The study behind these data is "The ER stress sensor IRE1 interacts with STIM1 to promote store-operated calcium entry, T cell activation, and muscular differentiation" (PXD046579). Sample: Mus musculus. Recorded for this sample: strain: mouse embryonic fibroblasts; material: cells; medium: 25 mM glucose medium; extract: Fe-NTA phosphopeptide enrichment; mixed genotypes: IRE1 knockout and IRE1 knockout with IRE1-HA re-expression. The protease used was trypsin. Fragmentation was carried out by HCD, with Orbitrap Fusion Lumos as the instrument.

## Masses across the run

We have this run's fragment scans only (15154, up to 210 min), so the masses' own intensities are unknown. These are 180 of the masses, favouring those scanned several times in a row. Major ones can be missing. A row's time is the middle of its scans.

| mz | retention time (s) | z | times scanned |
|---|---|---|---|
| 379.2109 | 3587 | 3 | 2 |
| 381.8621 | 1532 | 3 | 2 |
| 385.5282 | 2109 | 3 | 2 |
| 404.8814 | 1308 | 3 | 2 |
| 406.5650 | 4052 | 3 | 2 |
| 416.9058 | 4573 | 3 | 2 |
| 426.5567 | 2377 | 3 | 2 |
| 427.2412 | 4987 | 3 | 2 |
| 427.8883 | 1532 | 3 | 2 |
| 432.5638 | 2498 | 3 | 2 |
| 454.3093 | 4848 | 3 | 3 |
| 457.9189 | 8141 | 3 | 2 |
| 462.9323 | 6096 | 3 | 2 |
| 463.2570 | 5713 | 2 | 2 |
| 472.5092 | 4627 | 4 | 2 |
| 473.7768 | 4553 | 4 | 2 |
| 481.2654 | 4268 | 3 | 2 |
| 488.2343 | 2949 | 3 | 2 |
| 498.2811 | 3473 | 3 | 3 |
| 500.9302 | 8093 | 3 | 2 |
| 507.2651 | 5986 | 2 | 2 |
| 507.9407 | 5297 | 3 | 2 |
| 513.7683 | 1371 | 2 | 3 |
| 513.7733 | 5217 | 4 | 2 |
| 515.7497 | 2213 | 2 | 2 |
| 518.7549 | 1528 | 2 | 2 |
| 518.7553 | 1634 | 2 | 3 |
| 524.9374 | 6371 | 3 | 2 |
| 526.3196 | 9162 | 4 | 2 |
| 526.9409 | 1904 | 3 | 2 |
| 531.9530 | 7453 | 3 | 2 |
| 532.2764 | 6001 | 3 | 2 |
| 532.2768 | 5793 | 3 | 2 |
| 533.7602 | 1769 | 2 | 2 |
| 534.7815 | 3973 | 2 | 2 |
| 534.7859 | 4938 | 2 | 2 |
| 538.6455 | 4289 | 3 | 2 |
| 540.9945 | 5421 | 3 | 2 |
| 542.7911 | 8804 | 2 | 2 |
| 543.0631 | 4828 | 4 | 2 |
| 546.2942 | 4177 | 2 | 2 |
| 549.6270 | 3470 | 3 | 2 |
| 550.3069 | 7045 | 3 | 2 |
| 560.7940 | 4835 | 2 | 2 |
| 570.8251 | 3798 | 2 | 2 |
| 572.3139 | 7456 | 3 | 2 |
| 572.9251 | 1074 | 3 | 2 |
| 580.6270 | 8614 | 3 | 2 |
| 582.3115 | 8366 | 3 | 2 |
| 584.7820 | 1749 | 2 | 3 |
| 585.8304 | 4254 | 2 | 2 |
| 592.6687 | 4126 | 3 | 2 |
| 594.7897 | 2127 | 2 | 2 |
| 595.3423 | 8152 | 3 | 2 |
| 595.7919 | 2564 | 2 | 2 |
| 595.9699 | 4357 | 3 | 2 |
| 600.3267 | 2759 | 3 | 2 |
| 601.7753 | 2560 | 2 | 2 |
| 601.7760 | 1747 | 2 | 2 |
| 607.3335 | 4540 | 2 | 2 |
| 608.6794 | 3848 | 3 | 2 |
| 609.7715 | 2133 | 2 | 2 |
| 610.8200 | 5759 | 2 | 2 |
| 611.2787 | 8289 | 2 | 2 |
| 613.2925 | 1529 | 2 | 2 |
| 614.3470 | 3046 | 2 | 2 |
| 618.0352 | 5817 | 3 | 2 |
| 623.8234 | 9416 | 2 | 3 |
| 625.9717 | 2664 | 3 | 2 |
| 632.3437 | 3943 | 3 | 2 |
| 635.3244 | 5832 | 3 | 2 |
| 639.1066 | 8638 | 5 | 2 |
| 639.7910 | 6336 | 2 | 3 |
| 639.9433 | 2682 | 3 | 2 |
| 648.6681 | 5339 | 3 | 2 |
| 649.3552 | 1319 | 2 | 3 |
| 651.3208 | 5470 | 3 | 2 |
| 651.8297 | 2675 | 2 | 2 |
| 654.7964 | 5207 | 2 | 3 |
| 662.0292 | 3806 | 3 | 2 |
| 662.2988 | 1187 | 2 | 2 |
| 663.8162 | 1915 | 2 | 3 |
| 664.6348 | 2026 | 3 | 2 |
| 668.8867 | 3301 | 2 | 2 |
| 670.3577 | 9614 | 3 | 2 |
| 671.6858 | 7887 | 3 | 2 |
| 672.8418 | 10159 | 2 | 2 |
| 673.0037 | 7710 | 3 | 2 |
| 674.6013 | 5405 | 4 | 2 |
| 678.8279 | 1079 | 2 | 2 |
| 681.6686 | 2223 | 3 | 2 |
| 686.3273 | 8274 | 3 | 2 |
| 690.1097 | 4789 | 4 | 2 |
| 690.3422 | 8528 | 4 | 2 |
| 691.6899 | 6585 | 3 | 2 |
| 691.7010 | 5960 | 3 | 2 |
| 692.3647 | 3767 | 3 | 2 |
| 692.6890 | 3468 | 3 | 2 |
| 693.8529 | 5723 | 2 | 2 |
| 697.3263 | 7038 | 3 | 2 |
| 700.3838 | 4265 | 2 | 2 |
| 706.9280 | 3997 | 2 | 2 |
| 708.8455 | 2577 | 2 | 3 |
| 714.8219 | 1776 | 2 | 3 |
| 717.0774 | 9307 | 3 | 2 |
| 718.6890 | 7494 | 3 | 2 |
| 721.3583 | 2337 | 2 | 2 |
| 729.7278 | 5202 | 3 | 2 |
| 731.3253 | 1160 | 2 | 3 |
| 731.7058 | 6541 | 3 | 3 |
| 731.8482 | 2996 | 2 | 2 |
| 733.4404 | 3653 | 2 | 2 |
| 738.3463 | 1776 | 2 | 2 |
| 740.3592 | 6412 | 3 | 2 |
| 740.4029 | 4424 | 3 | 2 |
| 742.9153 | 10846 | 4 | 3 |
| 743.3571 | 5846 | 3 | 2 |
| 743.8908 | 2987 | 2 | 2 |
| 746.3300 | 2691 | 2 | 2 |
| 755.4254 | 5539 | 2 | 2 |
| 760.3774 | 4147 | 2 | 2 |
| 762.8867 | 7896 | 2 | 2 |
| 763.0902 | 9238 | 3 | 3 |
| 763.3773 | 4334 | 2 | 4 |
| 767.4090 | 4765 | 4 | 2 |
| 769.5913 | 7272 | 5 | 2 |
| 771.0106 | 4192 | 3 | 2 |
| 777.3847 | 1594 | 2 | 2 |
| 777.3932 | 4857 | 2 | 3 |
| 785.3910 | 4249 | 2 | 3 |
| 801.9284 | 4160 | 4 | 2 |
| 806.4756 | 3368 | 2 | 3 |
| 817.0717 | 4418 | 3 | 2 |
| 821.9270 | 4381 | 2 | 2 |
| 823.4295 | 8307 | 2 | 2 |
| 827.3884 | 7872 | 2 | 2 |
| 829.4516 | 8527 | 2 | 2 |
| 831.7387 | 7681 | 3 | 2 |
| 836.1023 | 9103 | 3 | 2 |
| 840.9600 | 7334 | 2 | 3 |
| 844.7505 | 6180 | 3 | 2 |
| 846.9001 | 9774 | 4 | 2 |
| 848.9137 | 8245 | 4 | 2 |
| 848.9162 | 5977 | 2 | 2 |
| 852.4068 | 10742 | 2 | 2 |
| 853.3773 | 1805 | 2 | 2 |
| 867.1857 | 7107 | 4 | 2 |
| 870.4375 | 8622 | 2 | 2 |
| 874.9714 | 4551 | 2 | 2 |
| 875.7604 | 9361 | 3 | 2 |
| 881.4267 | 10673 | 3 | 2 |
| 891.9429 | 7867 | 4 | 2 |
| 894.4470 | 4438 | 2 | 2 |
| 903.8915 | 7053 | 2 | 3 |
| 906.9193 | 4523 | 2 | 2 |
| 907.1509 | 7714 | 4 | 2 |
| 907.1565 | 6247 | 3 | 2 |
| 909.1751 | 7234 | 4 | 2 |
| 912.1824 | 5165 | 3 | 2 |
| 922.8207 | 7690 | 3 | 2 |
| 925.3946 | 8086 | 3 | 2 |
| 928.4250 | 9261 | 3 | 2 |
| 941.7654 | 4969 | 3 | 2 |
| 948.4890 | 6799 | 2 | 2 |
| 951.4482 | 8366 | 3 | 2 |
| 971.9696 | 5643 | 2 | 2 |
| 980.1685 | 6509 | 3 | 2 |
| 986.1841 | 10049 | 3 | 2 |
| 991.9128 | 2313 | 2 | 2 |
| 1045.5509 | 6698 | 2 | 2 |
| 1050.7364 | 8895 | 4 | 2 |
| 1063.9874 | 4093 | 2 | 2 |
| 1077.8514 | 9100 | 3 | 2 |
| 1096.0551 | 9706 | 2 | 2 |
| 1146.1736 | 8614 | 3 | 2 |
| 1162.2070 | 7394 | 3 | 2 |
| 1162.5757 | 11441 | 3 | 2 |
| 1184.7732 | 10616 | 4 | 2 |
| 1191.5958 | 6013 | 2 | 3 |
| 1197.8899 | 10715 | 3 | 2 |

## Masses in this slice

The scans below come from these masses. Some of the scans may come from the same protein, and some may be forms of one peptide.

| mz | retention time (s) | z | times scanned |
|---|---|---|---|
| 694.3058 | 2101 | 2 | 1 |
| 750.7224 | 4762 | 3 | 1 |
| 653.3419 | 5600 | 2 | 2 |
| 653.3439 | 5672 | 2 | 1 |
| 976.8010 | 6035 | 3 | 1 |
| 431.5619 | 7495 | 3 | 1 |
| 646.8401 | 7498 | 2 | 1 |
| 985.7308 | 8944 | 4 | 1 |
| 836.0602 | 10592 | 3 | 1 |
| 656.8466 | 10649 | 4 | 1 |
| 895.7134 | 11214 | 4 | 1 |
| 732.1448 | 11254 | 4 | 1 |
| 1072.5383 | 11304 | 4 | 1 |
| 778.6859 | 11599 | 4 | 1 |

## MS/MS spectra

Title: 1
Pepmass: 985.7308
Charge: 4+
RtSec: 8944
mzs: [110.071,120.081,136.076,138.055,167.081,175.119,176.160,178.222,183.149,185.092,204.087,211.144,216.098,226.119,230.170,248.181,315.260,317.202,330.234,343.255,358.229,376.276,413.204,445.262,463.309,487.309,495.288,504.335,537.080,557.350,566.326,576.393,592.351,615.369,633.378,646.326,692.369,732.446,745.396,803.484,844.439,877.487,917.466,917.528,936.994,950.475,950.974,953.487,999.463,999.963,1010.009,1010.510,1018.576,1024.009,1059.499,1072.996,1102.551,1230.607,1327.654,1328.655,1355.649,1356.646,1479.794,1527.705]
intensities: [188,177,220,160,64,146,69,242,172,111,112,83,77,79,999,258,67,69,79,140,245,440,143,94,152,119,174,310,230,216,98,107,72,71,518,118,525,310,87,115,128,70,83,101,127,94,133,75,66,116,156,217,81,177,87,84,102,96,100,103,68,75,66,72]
Matched peaks: 376.28 [y(1) +K[TMT6plex]] | 504.34 [y(2) +Q] | 633.38 [y(3) +E] | 732.45 [y(4) +V] | 803.48 [y(5) +A] | 917.53 [y(6) +N] | 1018.58 [y(7) +T] | 692.37 [y(10)++ +YTT] | 358.23 [b(1) +[TMT6plex]-Q] | 495.29 [b(2) +H] | 566.33 [b(3) +A] | 999.46 [b(17)++] | 1073.00 [b(18)++ +F] | 487.31 [y(2)-NH3] | 615.37 [y(3)-H2O] | 1102.55 [b(9)-H3PO4] | 950.48 [b(17)-H3PO4++] | 1024.01 [b(18)-H3PO4++] | 330.23 [a(1)] | 183.15 [internal PI-CO] | 211.14 [internal PI] | 216.10 [internal TN] | 413.20 [internal PISD] | 110.07 [immonium H] | 120.08 [immonium F] | 136.08 [immonium Y] | 230.17 [tag ion] | 950.97 [b(17)-H3PO4++ isotope] | 999.96 [b(17)++ isotope]
Shortlist:
1. [TMT6plex]-QHAGS[Phospho]PPTDMRPAPTSGFPISDYTTTNAVEQK[TMT6plex] 85%
2. none of these 15%
Protein: Multiple PDZ domain protein (Mpdz, Q8VBX6)

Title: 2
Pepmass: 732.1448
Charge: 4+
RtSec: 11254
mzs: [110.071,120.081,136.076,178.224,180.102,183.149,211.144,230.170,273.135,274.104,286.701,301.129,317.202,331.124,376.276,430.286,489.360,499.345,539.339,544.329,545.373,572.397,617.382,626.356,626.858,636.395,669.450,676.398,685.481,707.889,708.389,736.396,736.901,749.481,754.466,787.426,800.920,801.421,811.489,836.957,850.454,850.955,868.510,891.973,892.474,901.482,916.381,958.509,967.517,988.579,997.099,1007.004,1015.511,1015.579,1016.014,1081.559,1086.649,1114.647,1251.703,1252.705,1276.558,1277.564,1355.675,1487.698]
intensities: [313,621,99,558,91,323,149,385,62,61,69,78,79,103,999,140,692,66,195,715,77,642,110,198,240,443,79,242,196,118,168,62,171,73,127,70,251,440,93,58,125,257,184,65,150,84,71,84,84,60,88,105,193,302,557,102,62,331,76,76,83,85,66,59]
Matched peaks: 376.28 [y(1) +K[TMT6plex]] | 489.36 [y(2) +L] | 636.40 [y(3) +M[Oxidation]] | 749.48 [y(4) +I] | 317.20 [b(1) +[TMT6plex]-S] | 430.29 [b(2) +I] | 544.33 [b(3) +N] | 754.47 [b(5) +PL] | 811.49 [b(6) +G] | 868.51 [b(7) +G] | 1015.58 [b(8) +F] | 1114.65 [b(9) +V] | 1251.70 [b(10) +H] | 626.36 [b(10)++] | 707.89 [b(11)++ +Y] | 736.40 [b(12)++ +G] | 800.92 [b(13)++ +E] | 850.45 [b(14)++ +V] | 1015.51 [b(17)++ +TND] | 572.40 [y(3)-CH4SO] | 685.48 [y(4)-CH4SO] | 891.97 [b(15)-H2O++] | 1007.00 [b(17)-NH3++] | 1086.65 [a(9)] | 183.15 [internal PL-CO] | 211.14 [internal PL] | 273.14 [internal HY-CO] | 301.13 [internal HY] | 331.12 [internal TND] | 110.07 [immonium H] | 120.08 [immonium F] | 136.08 [immonium Y] | 230.17 [tag ion] | 626.86 [b(10)++ isotope] | 708.39 [b(11)++ isotope] | 801.42 [b(13)++ isotope] | 1252.71 [b(10) isotope]
Shortlist:
1. [TMT6plex]-SINPLGGFVHYGEVTNDFIM[Oxidation]LK[TMT6plex] 99%
Protein: Large ribosomal subunit protein uL3 (Rpl3, P27659)

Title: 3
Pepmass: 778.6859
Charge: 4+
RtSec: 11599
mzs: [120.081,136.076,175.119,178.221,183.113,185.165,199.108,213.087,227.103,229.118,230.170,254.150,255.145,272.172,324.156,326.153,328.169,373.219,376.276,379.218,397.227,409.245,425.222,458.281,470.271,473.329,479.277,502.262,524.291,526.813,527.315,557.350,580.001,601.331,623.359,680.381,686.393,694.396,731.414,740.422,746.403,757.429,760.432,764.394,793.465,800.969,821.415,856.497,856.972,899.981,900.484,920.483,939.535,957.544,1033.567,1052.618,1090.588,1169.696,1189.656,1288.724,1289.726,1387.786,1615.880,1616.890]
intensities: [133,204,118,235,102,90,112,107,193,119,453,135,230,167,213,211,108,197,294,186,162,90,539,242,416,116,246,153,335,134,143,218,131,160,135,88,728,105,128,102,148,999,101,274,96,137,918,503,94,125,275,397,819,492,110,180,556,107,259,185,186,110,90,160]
Matched peaks: 175.12 [y(1) +R] | 272.17 [y(2) +P] | 373.22 [y(3) +T] | 502.26 [y(4) +E] | 601.33 [y(5) +V] | 764.39 [y(6) +Y] | 821.42 [y(7) +G] | 920.48 [y(8) +V] | 1033.57 [y(9) +I] | 1090.59 [y(10) +G] | 1189.66 [y(11) +V] | 1288.72 [y(12) +V] | 1387.79 [y(13) +V] | 694.40 [y(13)++] | 1615.88 [y(15) +PM] | 856.97 [y(16)++ +P] | 458.28 [b(2) +[TMT6plex]-EV] | 557.35 [b(3) +V] | 686.39 [b(4) +E] | 757.43 [b(5) +A] | 856.50 [b(6) +V] | 957.54 [b(7) +T] | 1169.70 [b(9) +IV] | 255.15 [y(2)-NH3] | 939.54 [b(7)-H2O] | 1052.62 [b(8)-H2O] | 199.11 [internal TP] | 229.12 [internal VE] | 326.15 [internal PPM] | 328.17 [internal PMV] | 425.22 [internal PPMV] | 524.29 [internal PPMVV] | 623.36 [internal PPMVVV] | 136.08 [immonium Y] | 230.17 [tag ion] | 1289.73 [y(12) isotope] | 1616.89 [y(15) isotope]
Shortlist:
1. [TMT6plex]-EVVEAVTIVETPPMVVVGIVGYVETPR 99%
Protein: Large ribosomal subunit protein uL3 (Rpl3, P27659)

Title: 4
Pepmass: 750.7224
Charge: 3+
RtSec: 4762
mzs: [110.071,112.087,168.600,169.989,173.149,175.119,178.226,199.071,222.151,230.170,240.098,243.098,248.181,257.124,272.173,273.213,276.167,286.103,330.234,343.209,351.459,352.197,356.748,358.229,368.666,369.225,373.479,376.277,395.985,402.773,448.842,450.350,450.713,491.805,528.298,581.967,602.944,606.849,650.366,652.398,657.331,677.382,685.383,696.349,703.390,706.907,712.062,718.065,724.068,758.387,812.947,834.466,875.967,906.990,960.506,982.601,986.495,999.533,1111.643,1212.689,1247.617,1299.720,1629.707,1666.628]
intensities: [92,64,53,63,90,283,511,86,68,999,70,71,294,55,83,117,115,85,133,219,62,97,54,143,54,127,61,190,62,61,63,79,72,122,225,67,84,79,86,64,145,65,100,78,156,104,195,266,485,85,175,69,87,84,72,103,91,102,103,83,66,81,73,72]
Matched peaks: 175.12 [y(1) +R] | 272.17 [y(2) +P] | 369.23 [y(3) +P] | 982.60 [y(7)] | 491.81 [y(7)++] | 1111.64 [y(8) +E] | 1212.69 [y(9) +T] | 606.85 [y(9)++] | 1299.72 [y(10) +S] | 650.37 [y(10)++] | 706.91 [y(11)++ +I] | 812.95 [y(13)++ +PD] | 358.23 [b(1) +[TMT6plex]-Q] | 352.20 [y(3)-NH3] | 528.30 [b(3)-H3PO4] | 330.23 [a(1)] | 718.07 [precursor-H3PO4+++] | 257.12 [internal GAQ] | 112.09 [immonium R-NH3] | 230.17 [tag ion]
Shortlist:
1. [TMT6plex]-QTS[Phospho]PDISTEGAQK[TMT6plex]PPR 90%
2. [TMT6plex]-QT[Phospho]SPDISTEGAQK[TMT6plex]PPR 10%
Protein: Transport and Golgi organization protein 6 homolog (Tango6, Q8C3S2)

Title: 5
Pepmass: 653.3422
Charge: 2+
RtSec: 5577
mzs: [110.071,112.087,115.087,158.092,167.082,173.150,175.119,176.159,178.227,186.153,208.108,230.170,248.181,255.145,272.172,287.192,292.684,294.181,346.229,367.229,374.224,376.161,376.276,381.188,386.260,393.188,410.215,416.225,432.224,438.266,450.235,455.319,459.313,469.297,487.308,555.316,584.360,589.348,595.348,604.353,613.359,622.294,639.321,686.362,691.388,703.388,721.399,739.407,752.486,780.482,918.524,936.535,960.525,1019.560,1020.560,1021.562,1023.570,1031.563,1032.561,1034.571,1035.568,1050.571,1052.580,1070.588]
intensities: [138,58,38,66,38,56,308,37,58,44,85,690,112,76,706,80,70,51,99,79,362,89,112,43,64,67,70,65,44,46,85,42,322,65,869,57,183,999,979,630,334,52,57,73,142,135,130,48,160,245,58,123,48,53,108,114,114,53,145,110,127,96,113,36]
Matched peaks: 175.12 [y(1) +R] | 272.17 [y(2) +P] | 287.19 [b(1) +[TMT6plex]-G] | 374.22 [b(2) +S] | 487.31 [b(3) +L] | 584.36 [b(4) +P] | 780.48 [b(6) +PV] | 158.09 [y(1)-NH3] | 255.15 [y(2)-NH3] | 721.40 [y(7)-H3PO4] | 469.30 [b(3)-H2O] | 936.54 [b(8)-H3PO4] | 346.23 [a(2)] | 459.31 [a(3)] | 752.49 [a(6)] | 604.35 [precursor-H3PO4++] | 294.18 [internal PPV] | 112.09 [immonium R-NH3] | 230.17 [tag ion]
Shortlist:
1. [TMT6plex]-GSLPPVSS[Phospho]PR 95%
Protein: Multiple PDZ domain protein (Mpdz, Q8VBX6)

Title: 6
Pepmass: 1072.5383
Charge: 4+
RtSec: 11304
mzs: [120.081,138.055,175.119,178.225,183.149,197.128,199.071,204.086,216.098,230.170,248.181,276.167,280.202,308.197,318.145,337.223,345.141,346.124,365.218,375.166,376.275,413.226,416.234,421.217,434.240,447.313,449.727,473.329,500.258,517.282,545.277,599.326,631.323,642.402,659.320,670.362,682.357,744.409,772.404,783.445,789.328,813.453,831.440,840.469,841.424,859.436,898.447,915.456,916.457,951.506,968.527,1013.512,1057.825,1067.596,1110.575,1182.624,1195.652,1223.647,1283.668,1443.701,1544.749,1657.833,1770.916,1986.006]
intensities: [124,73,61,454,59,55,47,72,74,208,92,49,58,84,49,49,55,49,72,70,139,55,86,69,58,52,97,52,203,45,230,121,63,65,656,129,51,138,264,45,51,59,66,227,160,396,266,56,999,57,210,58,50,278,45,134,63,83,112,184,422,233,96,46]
Matched peaks: 175.12 [y(1) +R] | 276.17 [y(2) +T] | 413.23 [y(3) +H] | 500.26 [y(4) +S] | 599.33 [y(5) +V] | 670.36 [y(6) +A] | 783.45 [y(7) +L] | 840.47 [y(8) +G] | 968.53 [y(9) +Q] | 1067.60 [y(10) +V] | 1182.62 [y(11) +D] | 1283.67 [y(12) +T] | 1443.70 [y(13) +C[Carbamidomethyl]] | 1544.75 [y(14) +T] | 1657.83 [y(15) +L] | 1770.92 [y(16) +L] | 1986.01 [y(18) +SQ] | 416.23 [b(2) +[TMT6plex]-DA] | 545.28 [b(3) +E] | 659.32 [b(4) +N] | 772.40 [b(5) +L] | 859.44 [b(6) +S] | 916.46 [b(7) +G] | 1013.51 [b(8) +P] | 1223.65 [b(10) +PI] | 951.51 [y(9)-NH3] | 841.42 [b(6)-H2O] | 898.45 [b(7)-H2O] | 517.28 [a(3)] | 631.32 [a(4)] | 744.41 [a(5)] | 831.44 [a(6)] | 1195.65 [a(10)] | 216.10 [internal SQ] | 308.20 [internal PPI] | 345.14 [internal ESQ] | 346.12 [internal SEE] | 365.22 [internal GPPI] | 120.08 [immonium F] | 230.17 [tag ion]
Shortlist:
1. [TMT6plex]-DAENLSGPPIGSFTLIDSEESQLLTC[Carbamidomethyl]TDVQGLAVSHTR 99%
Protein: Ferric-chelate reductase 1 (FRRS1, Q8K385)

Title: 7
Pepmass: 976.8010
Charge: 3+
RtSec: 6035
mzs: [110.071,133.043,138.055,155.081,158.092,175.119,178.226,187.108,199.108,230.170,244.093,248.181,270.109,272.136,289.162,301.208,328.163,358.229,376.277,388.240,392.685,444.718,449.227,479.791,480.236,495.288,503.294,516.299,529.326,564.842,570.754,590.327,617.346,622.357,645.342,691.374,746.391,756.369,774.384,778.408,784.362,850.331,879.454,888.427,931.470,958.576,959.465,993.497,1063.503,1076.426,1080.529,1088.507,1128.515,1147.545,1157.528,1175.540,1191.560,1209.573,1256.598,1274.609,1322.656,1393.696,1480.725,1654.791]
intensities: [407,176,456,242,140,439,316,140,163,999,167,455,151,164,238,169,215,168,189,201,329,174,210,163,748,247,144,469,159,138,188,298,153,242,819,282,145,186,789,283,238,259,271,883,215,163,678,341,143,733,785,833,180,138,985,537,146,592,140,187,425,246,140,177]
Matched peaks: 175.12 [y(1) +R] | 289.16 [y(2) +N] | 503.29 [y(4) +TI] | 590.33 [y(5) +S] | 691.37 [y(6) +T] | 778.41 [y(7) +S] | 879.45 [y(8) +T] | 993.50 [y(9) +N] | 1080.53 [y(10) +S] | 1209.57 [y(11) +E] | 1322.66 [y(12) +L] | 1393.70 [y(13) +A] | 1480.73 [y(14) +S] | 1654.79 [y(16) +SS] | 301.21 [b(1) +[TMT6plex]-A] | 388.24 [b(2) +S] | 516.30 [b(3) +Q] | 645.34 [b(4) +E] | 774.38 [b(5) +E] | 888.43 [b(6) +N] | 959.47 [b(7) +A] | 1088.51 [b(8) +E] | 1175.54 [b(9) +S] | 1274.61 [b(10) +V] | 158.09 [y(1)-NH3] | 272.14 [y(2)-NH3] | 1063.50 [y(10)-NH3] | 1191.56 [y(11)-H2O] | 756.37 [b(5)-H2O] | 1157.53 [b(9)-H2O] | 1256.60 [b(10)-H2O] | 617.35 [a(4)] | 746.39 [a(5)] | 931.47 [a(7)] | 1147.55 [a(9)] | 187.11 [internal SV] | 244.09 [internal EN] | 230.17 [tag ion]
Shortlist:
1. [TMT6plex]-ASQEENAESVSSSALESNTSTSTINR 99%
Protein: Zinc fingers and homeoboxes protein 1 (Zhx1, P70121)

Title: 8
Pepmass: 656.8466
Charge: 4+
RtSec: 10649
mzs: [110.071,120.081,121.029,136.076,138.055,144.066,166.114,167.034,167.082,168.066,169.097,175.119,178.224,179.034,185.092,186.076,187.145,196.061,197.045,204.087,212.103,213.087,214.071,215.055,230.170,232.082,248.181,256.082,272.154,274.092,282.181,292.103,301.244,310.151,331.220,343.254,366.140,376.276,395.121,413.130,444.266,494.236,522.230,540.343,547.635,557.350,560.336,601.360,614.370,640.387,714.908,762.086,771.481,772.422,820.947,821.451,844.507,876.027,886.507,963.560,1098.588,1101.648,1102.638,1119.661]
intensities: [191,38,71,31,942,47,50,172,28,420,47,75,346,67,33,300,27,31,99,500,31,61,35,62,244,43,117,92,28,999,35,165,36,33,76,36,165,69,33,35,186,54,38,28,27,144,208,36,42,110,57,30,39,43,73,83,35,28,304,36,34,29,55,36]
Matched peaks: 175.12 [y(1) +R] | 331.22 [y(2) +R] | 166.11 [y(2)++] | 272.15 [y(4)++ +PD] | 444.27 [b(2) +[TMT6plex]-VD] | 557.35 [b(3) +L] | 771.48 [b(5) +TL] | 886.51 [b(6) +D] | 1098.59 [b(8) +PD] | 1119.66 [y(10)-H3PO4] | 560.34 [y(10)-H3PO4++] | 714.91 [y(13)-H3PO4++] | 772.42 [y(14)-H3PO4++] | 820.95 [y(15)-H3PO4++] | 640.39 [b(4)-H2O] | 301.24 [a(1)] | 282.18 [internal PAL] | 310.15 [internal TAH] | 522.23 [internal PDTAH] | 110.07 [immonium H] | 230.17 [tag ion] | 821.45 [y(15)-H3PO4++ isotope]
Shortlist:
1. [TMT6plex]-VDLTLDPDTAHPALLLS[Phospho]PDRR 99%
Protein: E3 ubiquitin-protein ligase TRIM41 (Trim41, Q5NCC3)

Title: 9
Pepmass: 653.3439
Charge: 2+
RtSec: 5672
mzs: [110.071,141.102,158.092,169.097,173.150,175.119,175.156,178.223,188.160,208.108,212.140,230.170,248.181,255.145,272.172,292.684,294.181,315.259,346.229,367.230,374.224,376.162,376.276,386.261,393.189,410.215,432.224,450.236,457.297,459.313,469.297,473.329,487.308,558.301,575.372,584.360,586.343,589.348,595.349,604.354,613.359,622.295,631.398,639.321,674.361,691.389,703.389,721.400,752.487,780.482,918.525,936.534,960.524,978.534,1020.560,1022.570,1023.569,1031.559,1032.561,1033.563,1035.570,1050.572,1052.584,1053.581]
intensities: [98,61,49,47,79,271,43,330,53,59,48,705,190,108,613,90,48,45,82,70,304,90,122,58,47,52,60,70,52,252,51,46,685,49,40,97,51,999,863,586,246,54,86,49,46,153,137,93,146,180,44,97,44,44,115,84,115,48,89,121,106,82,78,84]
The same precursor as scan 5, but 2 min later. Shared peaks include scan 5's b(2), b(3), b(4), b(6), y(1) and y(2).
Matched peaks: 175.12 [y(1) +R] | 272.17 [y(2) +P] | 374.22 [b(2) +[TMT6plex]-GS] | 487.31 [b(3) +L] | 584.36 [b(4) +P] | 780.48 [b(6) +PV] | 158.09 [y(1)-NH3] | 255.15 [y(2)-NH3] | 721.40 [y(7)-H3PO4] | 469.30 [b(3)-H2O] | 936.53 [b(8)-H3PO4] | 346.23 [a(2)] | 459.31 [a(3)] | 752.49 [a(6)] | 604.35 [precursor-H3PO4++] | 294.18 [internal PPV] | 230.17 [tag ion]
Shortlist:
1. [TMT6plex]-GSLPPVSS[Phospho]PR 95%
Protein: Multiple PDZ domain protein (Mpdz, Q8VBX6)

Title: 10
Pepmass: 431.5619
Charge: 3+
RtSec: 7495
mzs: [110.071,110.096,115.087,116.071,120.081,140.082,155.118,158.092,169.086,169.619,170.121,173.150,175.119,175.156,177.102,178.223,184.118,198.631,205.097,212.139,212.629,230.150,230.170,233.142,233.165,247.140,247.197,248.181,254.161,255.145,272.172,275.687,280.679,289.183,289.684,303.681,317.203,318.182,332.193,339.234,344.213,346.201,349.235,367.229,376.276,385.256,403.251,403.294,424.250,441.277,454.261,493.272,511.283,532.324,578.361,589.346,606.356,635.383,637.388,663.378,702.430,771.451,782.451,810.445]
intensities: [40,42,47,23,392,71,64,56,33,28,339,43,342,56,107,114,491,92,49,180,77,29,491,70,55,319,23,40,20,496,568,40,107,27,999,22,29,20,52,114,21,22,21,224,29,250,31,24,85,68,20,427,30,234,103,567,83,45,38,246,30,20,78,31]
Matched peaks: 175.12 [y(1) +R] | 272.17 [y(2) +P] | 385.26 [y(3) +L] | 532.32 [y(4) +F] | 589.35 [y(5) +G] | 702.43 [y(6) +L] | 367.23 [b(1) +[TMT6plex]-H] | 184.12 [b(1)++] | 424.25 [b(2) +G] | 212.63 [b(2)++] | 158.09 [y(1)-NH3] | 254.16 [y(2)-H2O] | 255.15 [y(2)-NH3] | 771.45 [y(7)-H3PO4] | 493.27 [b(3)-H3PO4] | 247.14 [b(3)-H3PO4++] | 606.36 [b(4)-H3PO4] | 303.68 [b(4)-H3PO4++] | 663.38 [b(5)-H3PO4] | 332.19 [b(5)-H3PO4++] | 810.45 [b(6)-H3PO4] | 339.23 [a(1)] | 177.10 [internal GF-CO] | 205.10 [internal GF] | 318.18 [internal LGF] | 110.07 [immonium H] | 120.08 [immonium F] | 230.17 [tag ion]
Shortlist:
1. [TMT6plex]-HGS[Phospho]LGFLPR 99%
Protein: Large ribosomal subunit protein uL3 (Rpl3, P27659)

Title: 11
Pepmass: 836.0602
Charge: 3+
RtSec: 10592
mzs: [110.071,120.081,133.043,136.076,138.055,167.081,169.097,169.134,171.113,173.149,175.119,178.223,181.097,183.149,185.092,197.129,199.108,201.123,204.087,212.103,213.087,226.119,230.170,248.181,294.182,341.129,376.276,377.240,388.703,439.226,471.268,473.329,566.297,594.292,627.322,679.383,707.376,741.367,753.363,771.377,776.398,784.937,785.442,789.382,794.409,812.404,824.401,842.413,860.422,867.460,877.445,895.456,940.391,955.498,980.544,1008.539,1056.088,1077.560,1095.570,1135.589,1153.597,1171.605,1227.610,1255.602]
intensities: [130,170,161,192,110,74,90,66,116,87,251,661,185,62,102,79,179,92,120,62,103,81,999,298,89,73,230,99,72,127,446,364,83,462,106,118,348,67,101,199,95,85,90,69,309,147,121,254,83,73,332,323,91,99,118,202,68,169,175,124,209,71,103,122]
Matched peaks: 175.12 [y(1) +R] | 471.27 [y(4) +PAQ] | 940.39 [y(9)] | 377.24 [b(1) +[TMT6plex]-F] | 594.29 [b(3) +GC[Carbamidomethyl]] | 707.38 [b(4) +I] | 794.41 [b(5) +S] | 895.46 [b(6) +T] | 1008.54 [b(7) +L] | 1095.57 [b(8) +S] | 1255.60 [b(9) +C[Carbamidomethyl]] | 627.32 [y(6)-H3PO4] | 771.38 [y(8)-H3PO4] | 842.41 [y(9)-H3PO4] | 955.50 [y(10)-H3PO4] | 1153.60 [y(12)-H3PO4] | 776.40 [b(5)-H2O] | 877.45 [b(6)-H2O] | 1077.56 [b(8)-H2O] | 566.30 [a(3)] | 679.38 [a(4)] | 867.46 [a(6)] | 980.54 [a(7)] | 1227.61 [a(9)] | 169.10 [internal PA] | 171.11 [internal PT-CO] | 181.10 [internal PT-H2O] | 199.11 [internal PT] | 201.12 [internal IS] | 120.08 [immonium F] | 133.04 [immonium C(cam)] | 230.17 [tag ion]
Shortlist:
1. [TMT6plex]-FGC[Carbamidomethyl]ISTLSC[Carbamidomethyl]PTLAGSSS[Phospho]PAQR 80%
2. [TMT6plex]-FGC[Carbamidomethyl]ISTLSC[Carbamidomethyl]PTLAGSS[Phospho]SPAQR 15%
Protein: Protein mono-ADP-ribosyltransferase PARP9 (Parp9, Q8CAS9)

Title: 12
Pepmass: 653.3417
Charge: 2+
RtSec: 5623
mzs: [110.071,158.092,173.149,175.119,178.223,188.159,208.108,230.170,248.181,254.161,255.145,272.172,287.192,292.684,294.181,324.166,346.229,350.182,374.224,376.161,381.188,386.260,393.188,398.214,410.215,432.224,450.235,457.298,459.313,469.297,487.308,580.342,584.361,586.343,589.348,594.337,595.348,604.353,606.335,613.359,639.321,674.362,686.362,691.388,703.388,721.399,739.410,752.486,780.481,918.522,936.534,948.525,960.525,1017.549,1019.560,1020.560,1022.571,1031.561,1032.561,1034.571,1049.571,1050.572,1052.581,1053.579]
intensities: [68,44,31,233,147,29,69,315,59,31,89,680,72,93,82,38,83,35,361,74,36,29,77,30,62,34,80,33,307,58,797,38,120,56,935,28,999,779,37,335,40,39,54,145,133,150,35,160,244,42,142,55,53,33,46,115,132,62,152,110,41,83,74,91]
Same precursor as scan 5. The peaks in common include that scan's b(1), b(2), b(3), b(4), b(6), y(1) and y(2).
Matched peaks: 175.12 [y(1) +R] | 272.17 [y(2) +P] | 287.19 [b(1) +[TMT6plex]-G] | 374.22 [b(2) +S] | 487.31 [b(3) +L] | 584.36 [b(4) +P] | 780.48 [b(6) +PV] | 158.09 [y(1)-NH3] | 254.16 [y(2)-H2O] | 255.15 [y(2)-NH3] | 721.40 [y(7)-H3PO4] | 469.30 [b(3)-H2O] | 936.53 [b(8)-H3PO4] | 346.23 [a(2)] | 459.31 [a(3)] | 752.49 [a(6)] | 604.35 [precursor-H3PO4++] | 294.18 [internal PPV] | 230.17 [tag ion]
Shortlist:
1. [TMT6plex]-GSLPPVSS[Phospho]PR 98%
Protein: Multiple PDZ domain protein (Mpdz, Q8VBX6)

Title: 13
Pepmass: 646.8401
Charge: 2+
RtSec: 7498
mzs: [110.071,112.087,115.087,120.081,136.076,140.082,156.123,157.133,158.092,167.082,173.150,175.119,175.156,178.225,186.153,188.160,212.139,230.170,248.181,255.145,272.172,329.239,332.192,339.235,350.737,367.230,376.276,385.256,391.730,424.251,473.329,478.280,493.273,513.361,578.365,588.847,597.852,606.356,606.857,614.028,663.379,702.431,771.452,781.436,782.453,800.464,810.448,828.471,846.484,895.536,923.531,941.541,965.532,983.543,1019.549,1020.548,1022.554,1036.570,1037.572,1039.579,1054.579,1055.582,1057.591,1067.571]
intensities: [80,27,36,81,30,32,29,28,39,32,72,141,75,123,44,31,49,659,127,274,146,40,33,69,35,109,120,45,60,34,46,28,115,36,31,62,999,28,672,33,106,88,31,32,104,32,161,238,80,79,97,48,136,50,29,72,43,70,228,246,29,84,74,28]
The same neutral mass as scan 10, in a different charge state and at about the same time. Shared peaks include that scan's b(1), b(2), y(1), y(2), y(3) and y(6).
Matched peaks: 175.12 [y(1) +R] | 272.17 [y(2) +P] | 385.26 [y(3) +L] | 702.43 [y(6) +LGF] | 367.23 [b(1) +[TMT6plex]-H] | 424.25 [b(2) +G] | 158.09 [y(1)-NH3] | 255.15 [y(2)-NH3] | 771.45 [y(7)-H3PO4] | 828.47 [y(8)-H3PO4] | 493.27 [b(3)-H3PO4] | 606.36 [b(4)-H3PO4] | 663.38 [b(5)-H3PO4] | 332.19 [b(5)-H3PO4++] | 810.45 [b(6)-H3PO4] | 923.53 [b(7)-H3PO4] | 339.24 [a(1)] | 597.85 [precursor-H3PO4++] | 110.07 [immonium H] | 112.09 [immonium R-NH3] | 120.08 [immonium F] | 230.17 [tag ion]
Shortlist:
1. [TMT6plex]-HGS[Phospho]LGFLPR 99%
Protein: Large ribosomal subunit protein uL3 (Rpl3, P27659)

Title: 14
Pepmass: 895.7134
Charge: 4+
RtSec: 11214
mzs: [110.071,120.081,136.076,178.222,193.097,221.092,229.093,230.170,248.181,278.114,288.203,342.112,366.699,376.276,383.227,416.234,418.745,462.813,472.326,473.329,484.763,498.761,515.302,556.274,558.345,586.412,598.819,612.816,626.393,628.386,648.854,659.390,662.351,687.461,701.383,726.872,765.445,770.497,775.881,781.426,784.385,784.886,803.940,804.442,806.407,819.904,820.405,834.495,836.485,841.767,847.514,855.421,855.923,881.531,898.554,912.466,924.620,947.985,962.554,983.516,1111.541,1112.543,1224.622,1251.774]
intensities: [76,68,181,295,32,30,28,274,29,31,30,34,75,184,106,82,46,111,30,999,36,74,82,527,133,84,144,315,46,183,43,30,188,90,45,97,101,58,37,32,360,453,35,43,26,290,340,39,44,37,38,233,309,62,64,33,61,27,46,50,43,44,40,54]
Matched peaks: 376.28 [y(1) +K[TMT6plex]] | 473.33 [y(2) +P] | 586.41 [y(3) +L] | 687.46 [y(4) +T] | 834.50 [y(5) +M[Oxidation]] | 962.55 [y(6) +Q] | 416.23 [b(2) +[TMT6plex]-AD] | 515.30 [b(3) +V] | 628.39 [b(4) +I] | 765.45 [b(5) +H] | 383.23 [b(5)++] | 836.49 [b(6) +A] | 418.75 [b(6)++] | 498.76 [b(7)++ +C[Carbamidomethyl]] | 1111.54 [b(8) +D] | 556.27 [b(8)++] | 1224.62 [b(9) +I] | 612.82 [b(9)++] | 662.35 [b(10)++ +V] | 726.87 [b(11)++ +E] | 784.39 [b(12)++ +D] | 819.90 [b(13)++ +A] | 855.42 [b(14)++ +A] | 770.50 [y(5)-CH4SO] | 898.55 [y(6)-CH4SO] | 193.10 [internal YG-CO] | 221.09 [internal YG] | 229.09 [internal NN] | 278.11 [internal YN] | 110.07 [immonium H] | 136.08 [immonium Y] | 230.17 [tag ion] | 784.89 [b(12)++ isotope] | 820.41 [b(13)++ isotope] | 855.92 [b(14)++ isotope] | 1112.54 [b(8) isotope]
Shortlist:
1. [TMT6plex]-ADVIHAC[Carbamidomethyl]DIVEDAAIAYGYNNIQM[Oxidation]TLPK[TMT6plex] 99%
Protein: Phenylalanine--tRNA ligase beta subunit (Farsb, Q9WUA2)

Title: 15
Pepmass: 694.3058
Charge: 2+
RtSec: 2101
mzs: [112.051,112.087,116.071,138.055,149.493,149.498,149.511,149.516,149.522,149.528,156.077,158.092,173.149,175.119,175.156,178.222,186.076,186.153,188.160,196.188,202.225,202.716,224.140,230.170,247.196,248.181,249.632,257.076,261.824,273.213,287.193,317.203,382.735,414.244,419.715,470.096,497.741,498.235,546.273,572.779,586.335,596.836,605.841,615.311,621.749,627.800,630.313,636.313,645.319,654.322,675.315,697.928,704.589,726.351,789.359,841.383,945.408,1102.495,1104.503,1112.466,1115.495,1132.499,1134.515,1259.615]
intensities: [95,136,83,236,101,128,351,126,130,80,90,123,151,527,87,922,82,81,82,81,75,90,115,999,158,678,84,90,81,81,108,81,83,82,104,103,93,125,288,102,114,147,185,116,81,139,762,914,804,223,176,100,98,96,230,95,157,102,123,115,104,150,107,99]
Matched peaks: 175.12 [y(1) +R] | 546.27 [b(3) +[TMT6plex]-NSD] | 675.32 [b(4) +E] | 789.36 [b(5) +N] | 158.09 [y(1)-NH3] | 414.24 [y(4)-H3PO4] | 615.31 [y(6)-H3PO4] | 945.41 [b(7)-H3PO4] | 1115.50 [b(9)-H3PO4] | 645.32 [precursor-H3PO4++] | 112.09 [immonium R-NH3] | 230.17 [tag ion]
Shortlist:
1. [TMT6plex]-NSDENSS[Phospho]IGR 90%
2. [TMT6plex]-NSDENS[Phospho]SIGR 10%
Protein: Lipopolysaccharide-responsive and beige-like anchor protein (Lrba, Q9ESE1)

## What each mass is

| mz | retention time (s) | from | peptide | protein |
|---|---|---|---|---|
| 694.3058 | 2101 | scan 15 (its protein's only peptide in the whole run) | [TMT6plex]-NSDENSS[Phospho]IGR (site uncertain) | Lrba (rests on one peptide) |
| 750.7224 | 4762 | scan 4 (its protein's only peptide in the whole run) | [TMT6plex]-QTS[Phospho]PDISTEGAQK[TMT6plex]PPR (site uncertain) | Tango6 (rests on one peptide) |
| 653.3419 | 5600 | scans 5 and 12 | [TMT6plex]-GSLPPVSS[Phospho]PR | Mpdz |
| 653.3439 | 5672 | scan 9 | [TMT6plex]-GSLPPVSS[Phospho]PR | Mpdz |
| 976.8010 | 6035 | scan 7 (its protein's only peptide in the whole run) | [TMT6plex]-ASQEENAESVSSSALESNTSTSTINR | Zhx1 (rests on one peptide) |
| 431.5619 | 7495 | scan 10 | [TMT6plex]-HGS[Phospho]LGFLPR | Rpl3 |
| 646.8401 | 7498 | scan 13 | [TMT6plex]-HGS[Phospho]LGFLPR | Rpl3 |
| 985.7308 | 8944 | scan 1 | [TMT6plex]-QHAGS[Phospho]PPTDMRPAPTSGFPISDYTTTNAVEQK[TMT6plex] | Mpdz |
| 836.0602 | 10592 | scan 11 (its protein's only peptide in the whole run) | [TMT6plex]-FGC[Carbamidomethyl]ISTLSC[Carbamidomethyl]PTLAGSSS[Phospho]PAQR (site uncertain) | Parp9 (rests on one peptide) |
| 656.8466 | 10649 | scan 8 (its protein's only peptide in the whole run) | [TMT6plex]-VDLTLDPDTAHPALLLS[Phospho]PDRR | Trim41 (rests on one peptide) |
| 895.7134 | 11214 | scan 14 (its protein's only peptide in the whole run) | [TMT6plex]-ADVIHAC[Carbamidomethyl]DIVEDAAIAYGYNNIQM[Oxidation]TLPK[TMT6plex] | Farsb (rests on one peptide) |
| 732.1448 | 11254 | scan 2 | [TMT6plex]-SINPLGGFVHYGEVTNDFIM[Oxidation]LK[TMT6plex] | Rpl3 |
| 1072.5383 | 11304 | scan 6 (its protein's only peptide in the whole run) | [TMT6plex]-DAENLSGPPIGSFTLIDSEESQLLTC[Carbamidomethyl]TDVQGLAVSHTR | FRRS1 (rests on one peptide) |
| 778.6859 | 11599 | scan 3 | [TMT6plex]-EVVEAVTIVETPPMVVVGIVGYVETPR | Rpl3 |

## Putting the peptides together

- Scans 1, 5, 9 and 12: 2 peptides of Multiple PDZ domain protein (Mpdz, Q8VBX6). These scans cover residues 224-233 and 904-935 of its 2055 residues.
- Scans 2, 3, 10 and 13: 3 peptides of Large ribosomal subunit protein uL3 (Rpl3, P27659). These scans cover residues 11-19, 71-97 and 313-334 of its 403 residues.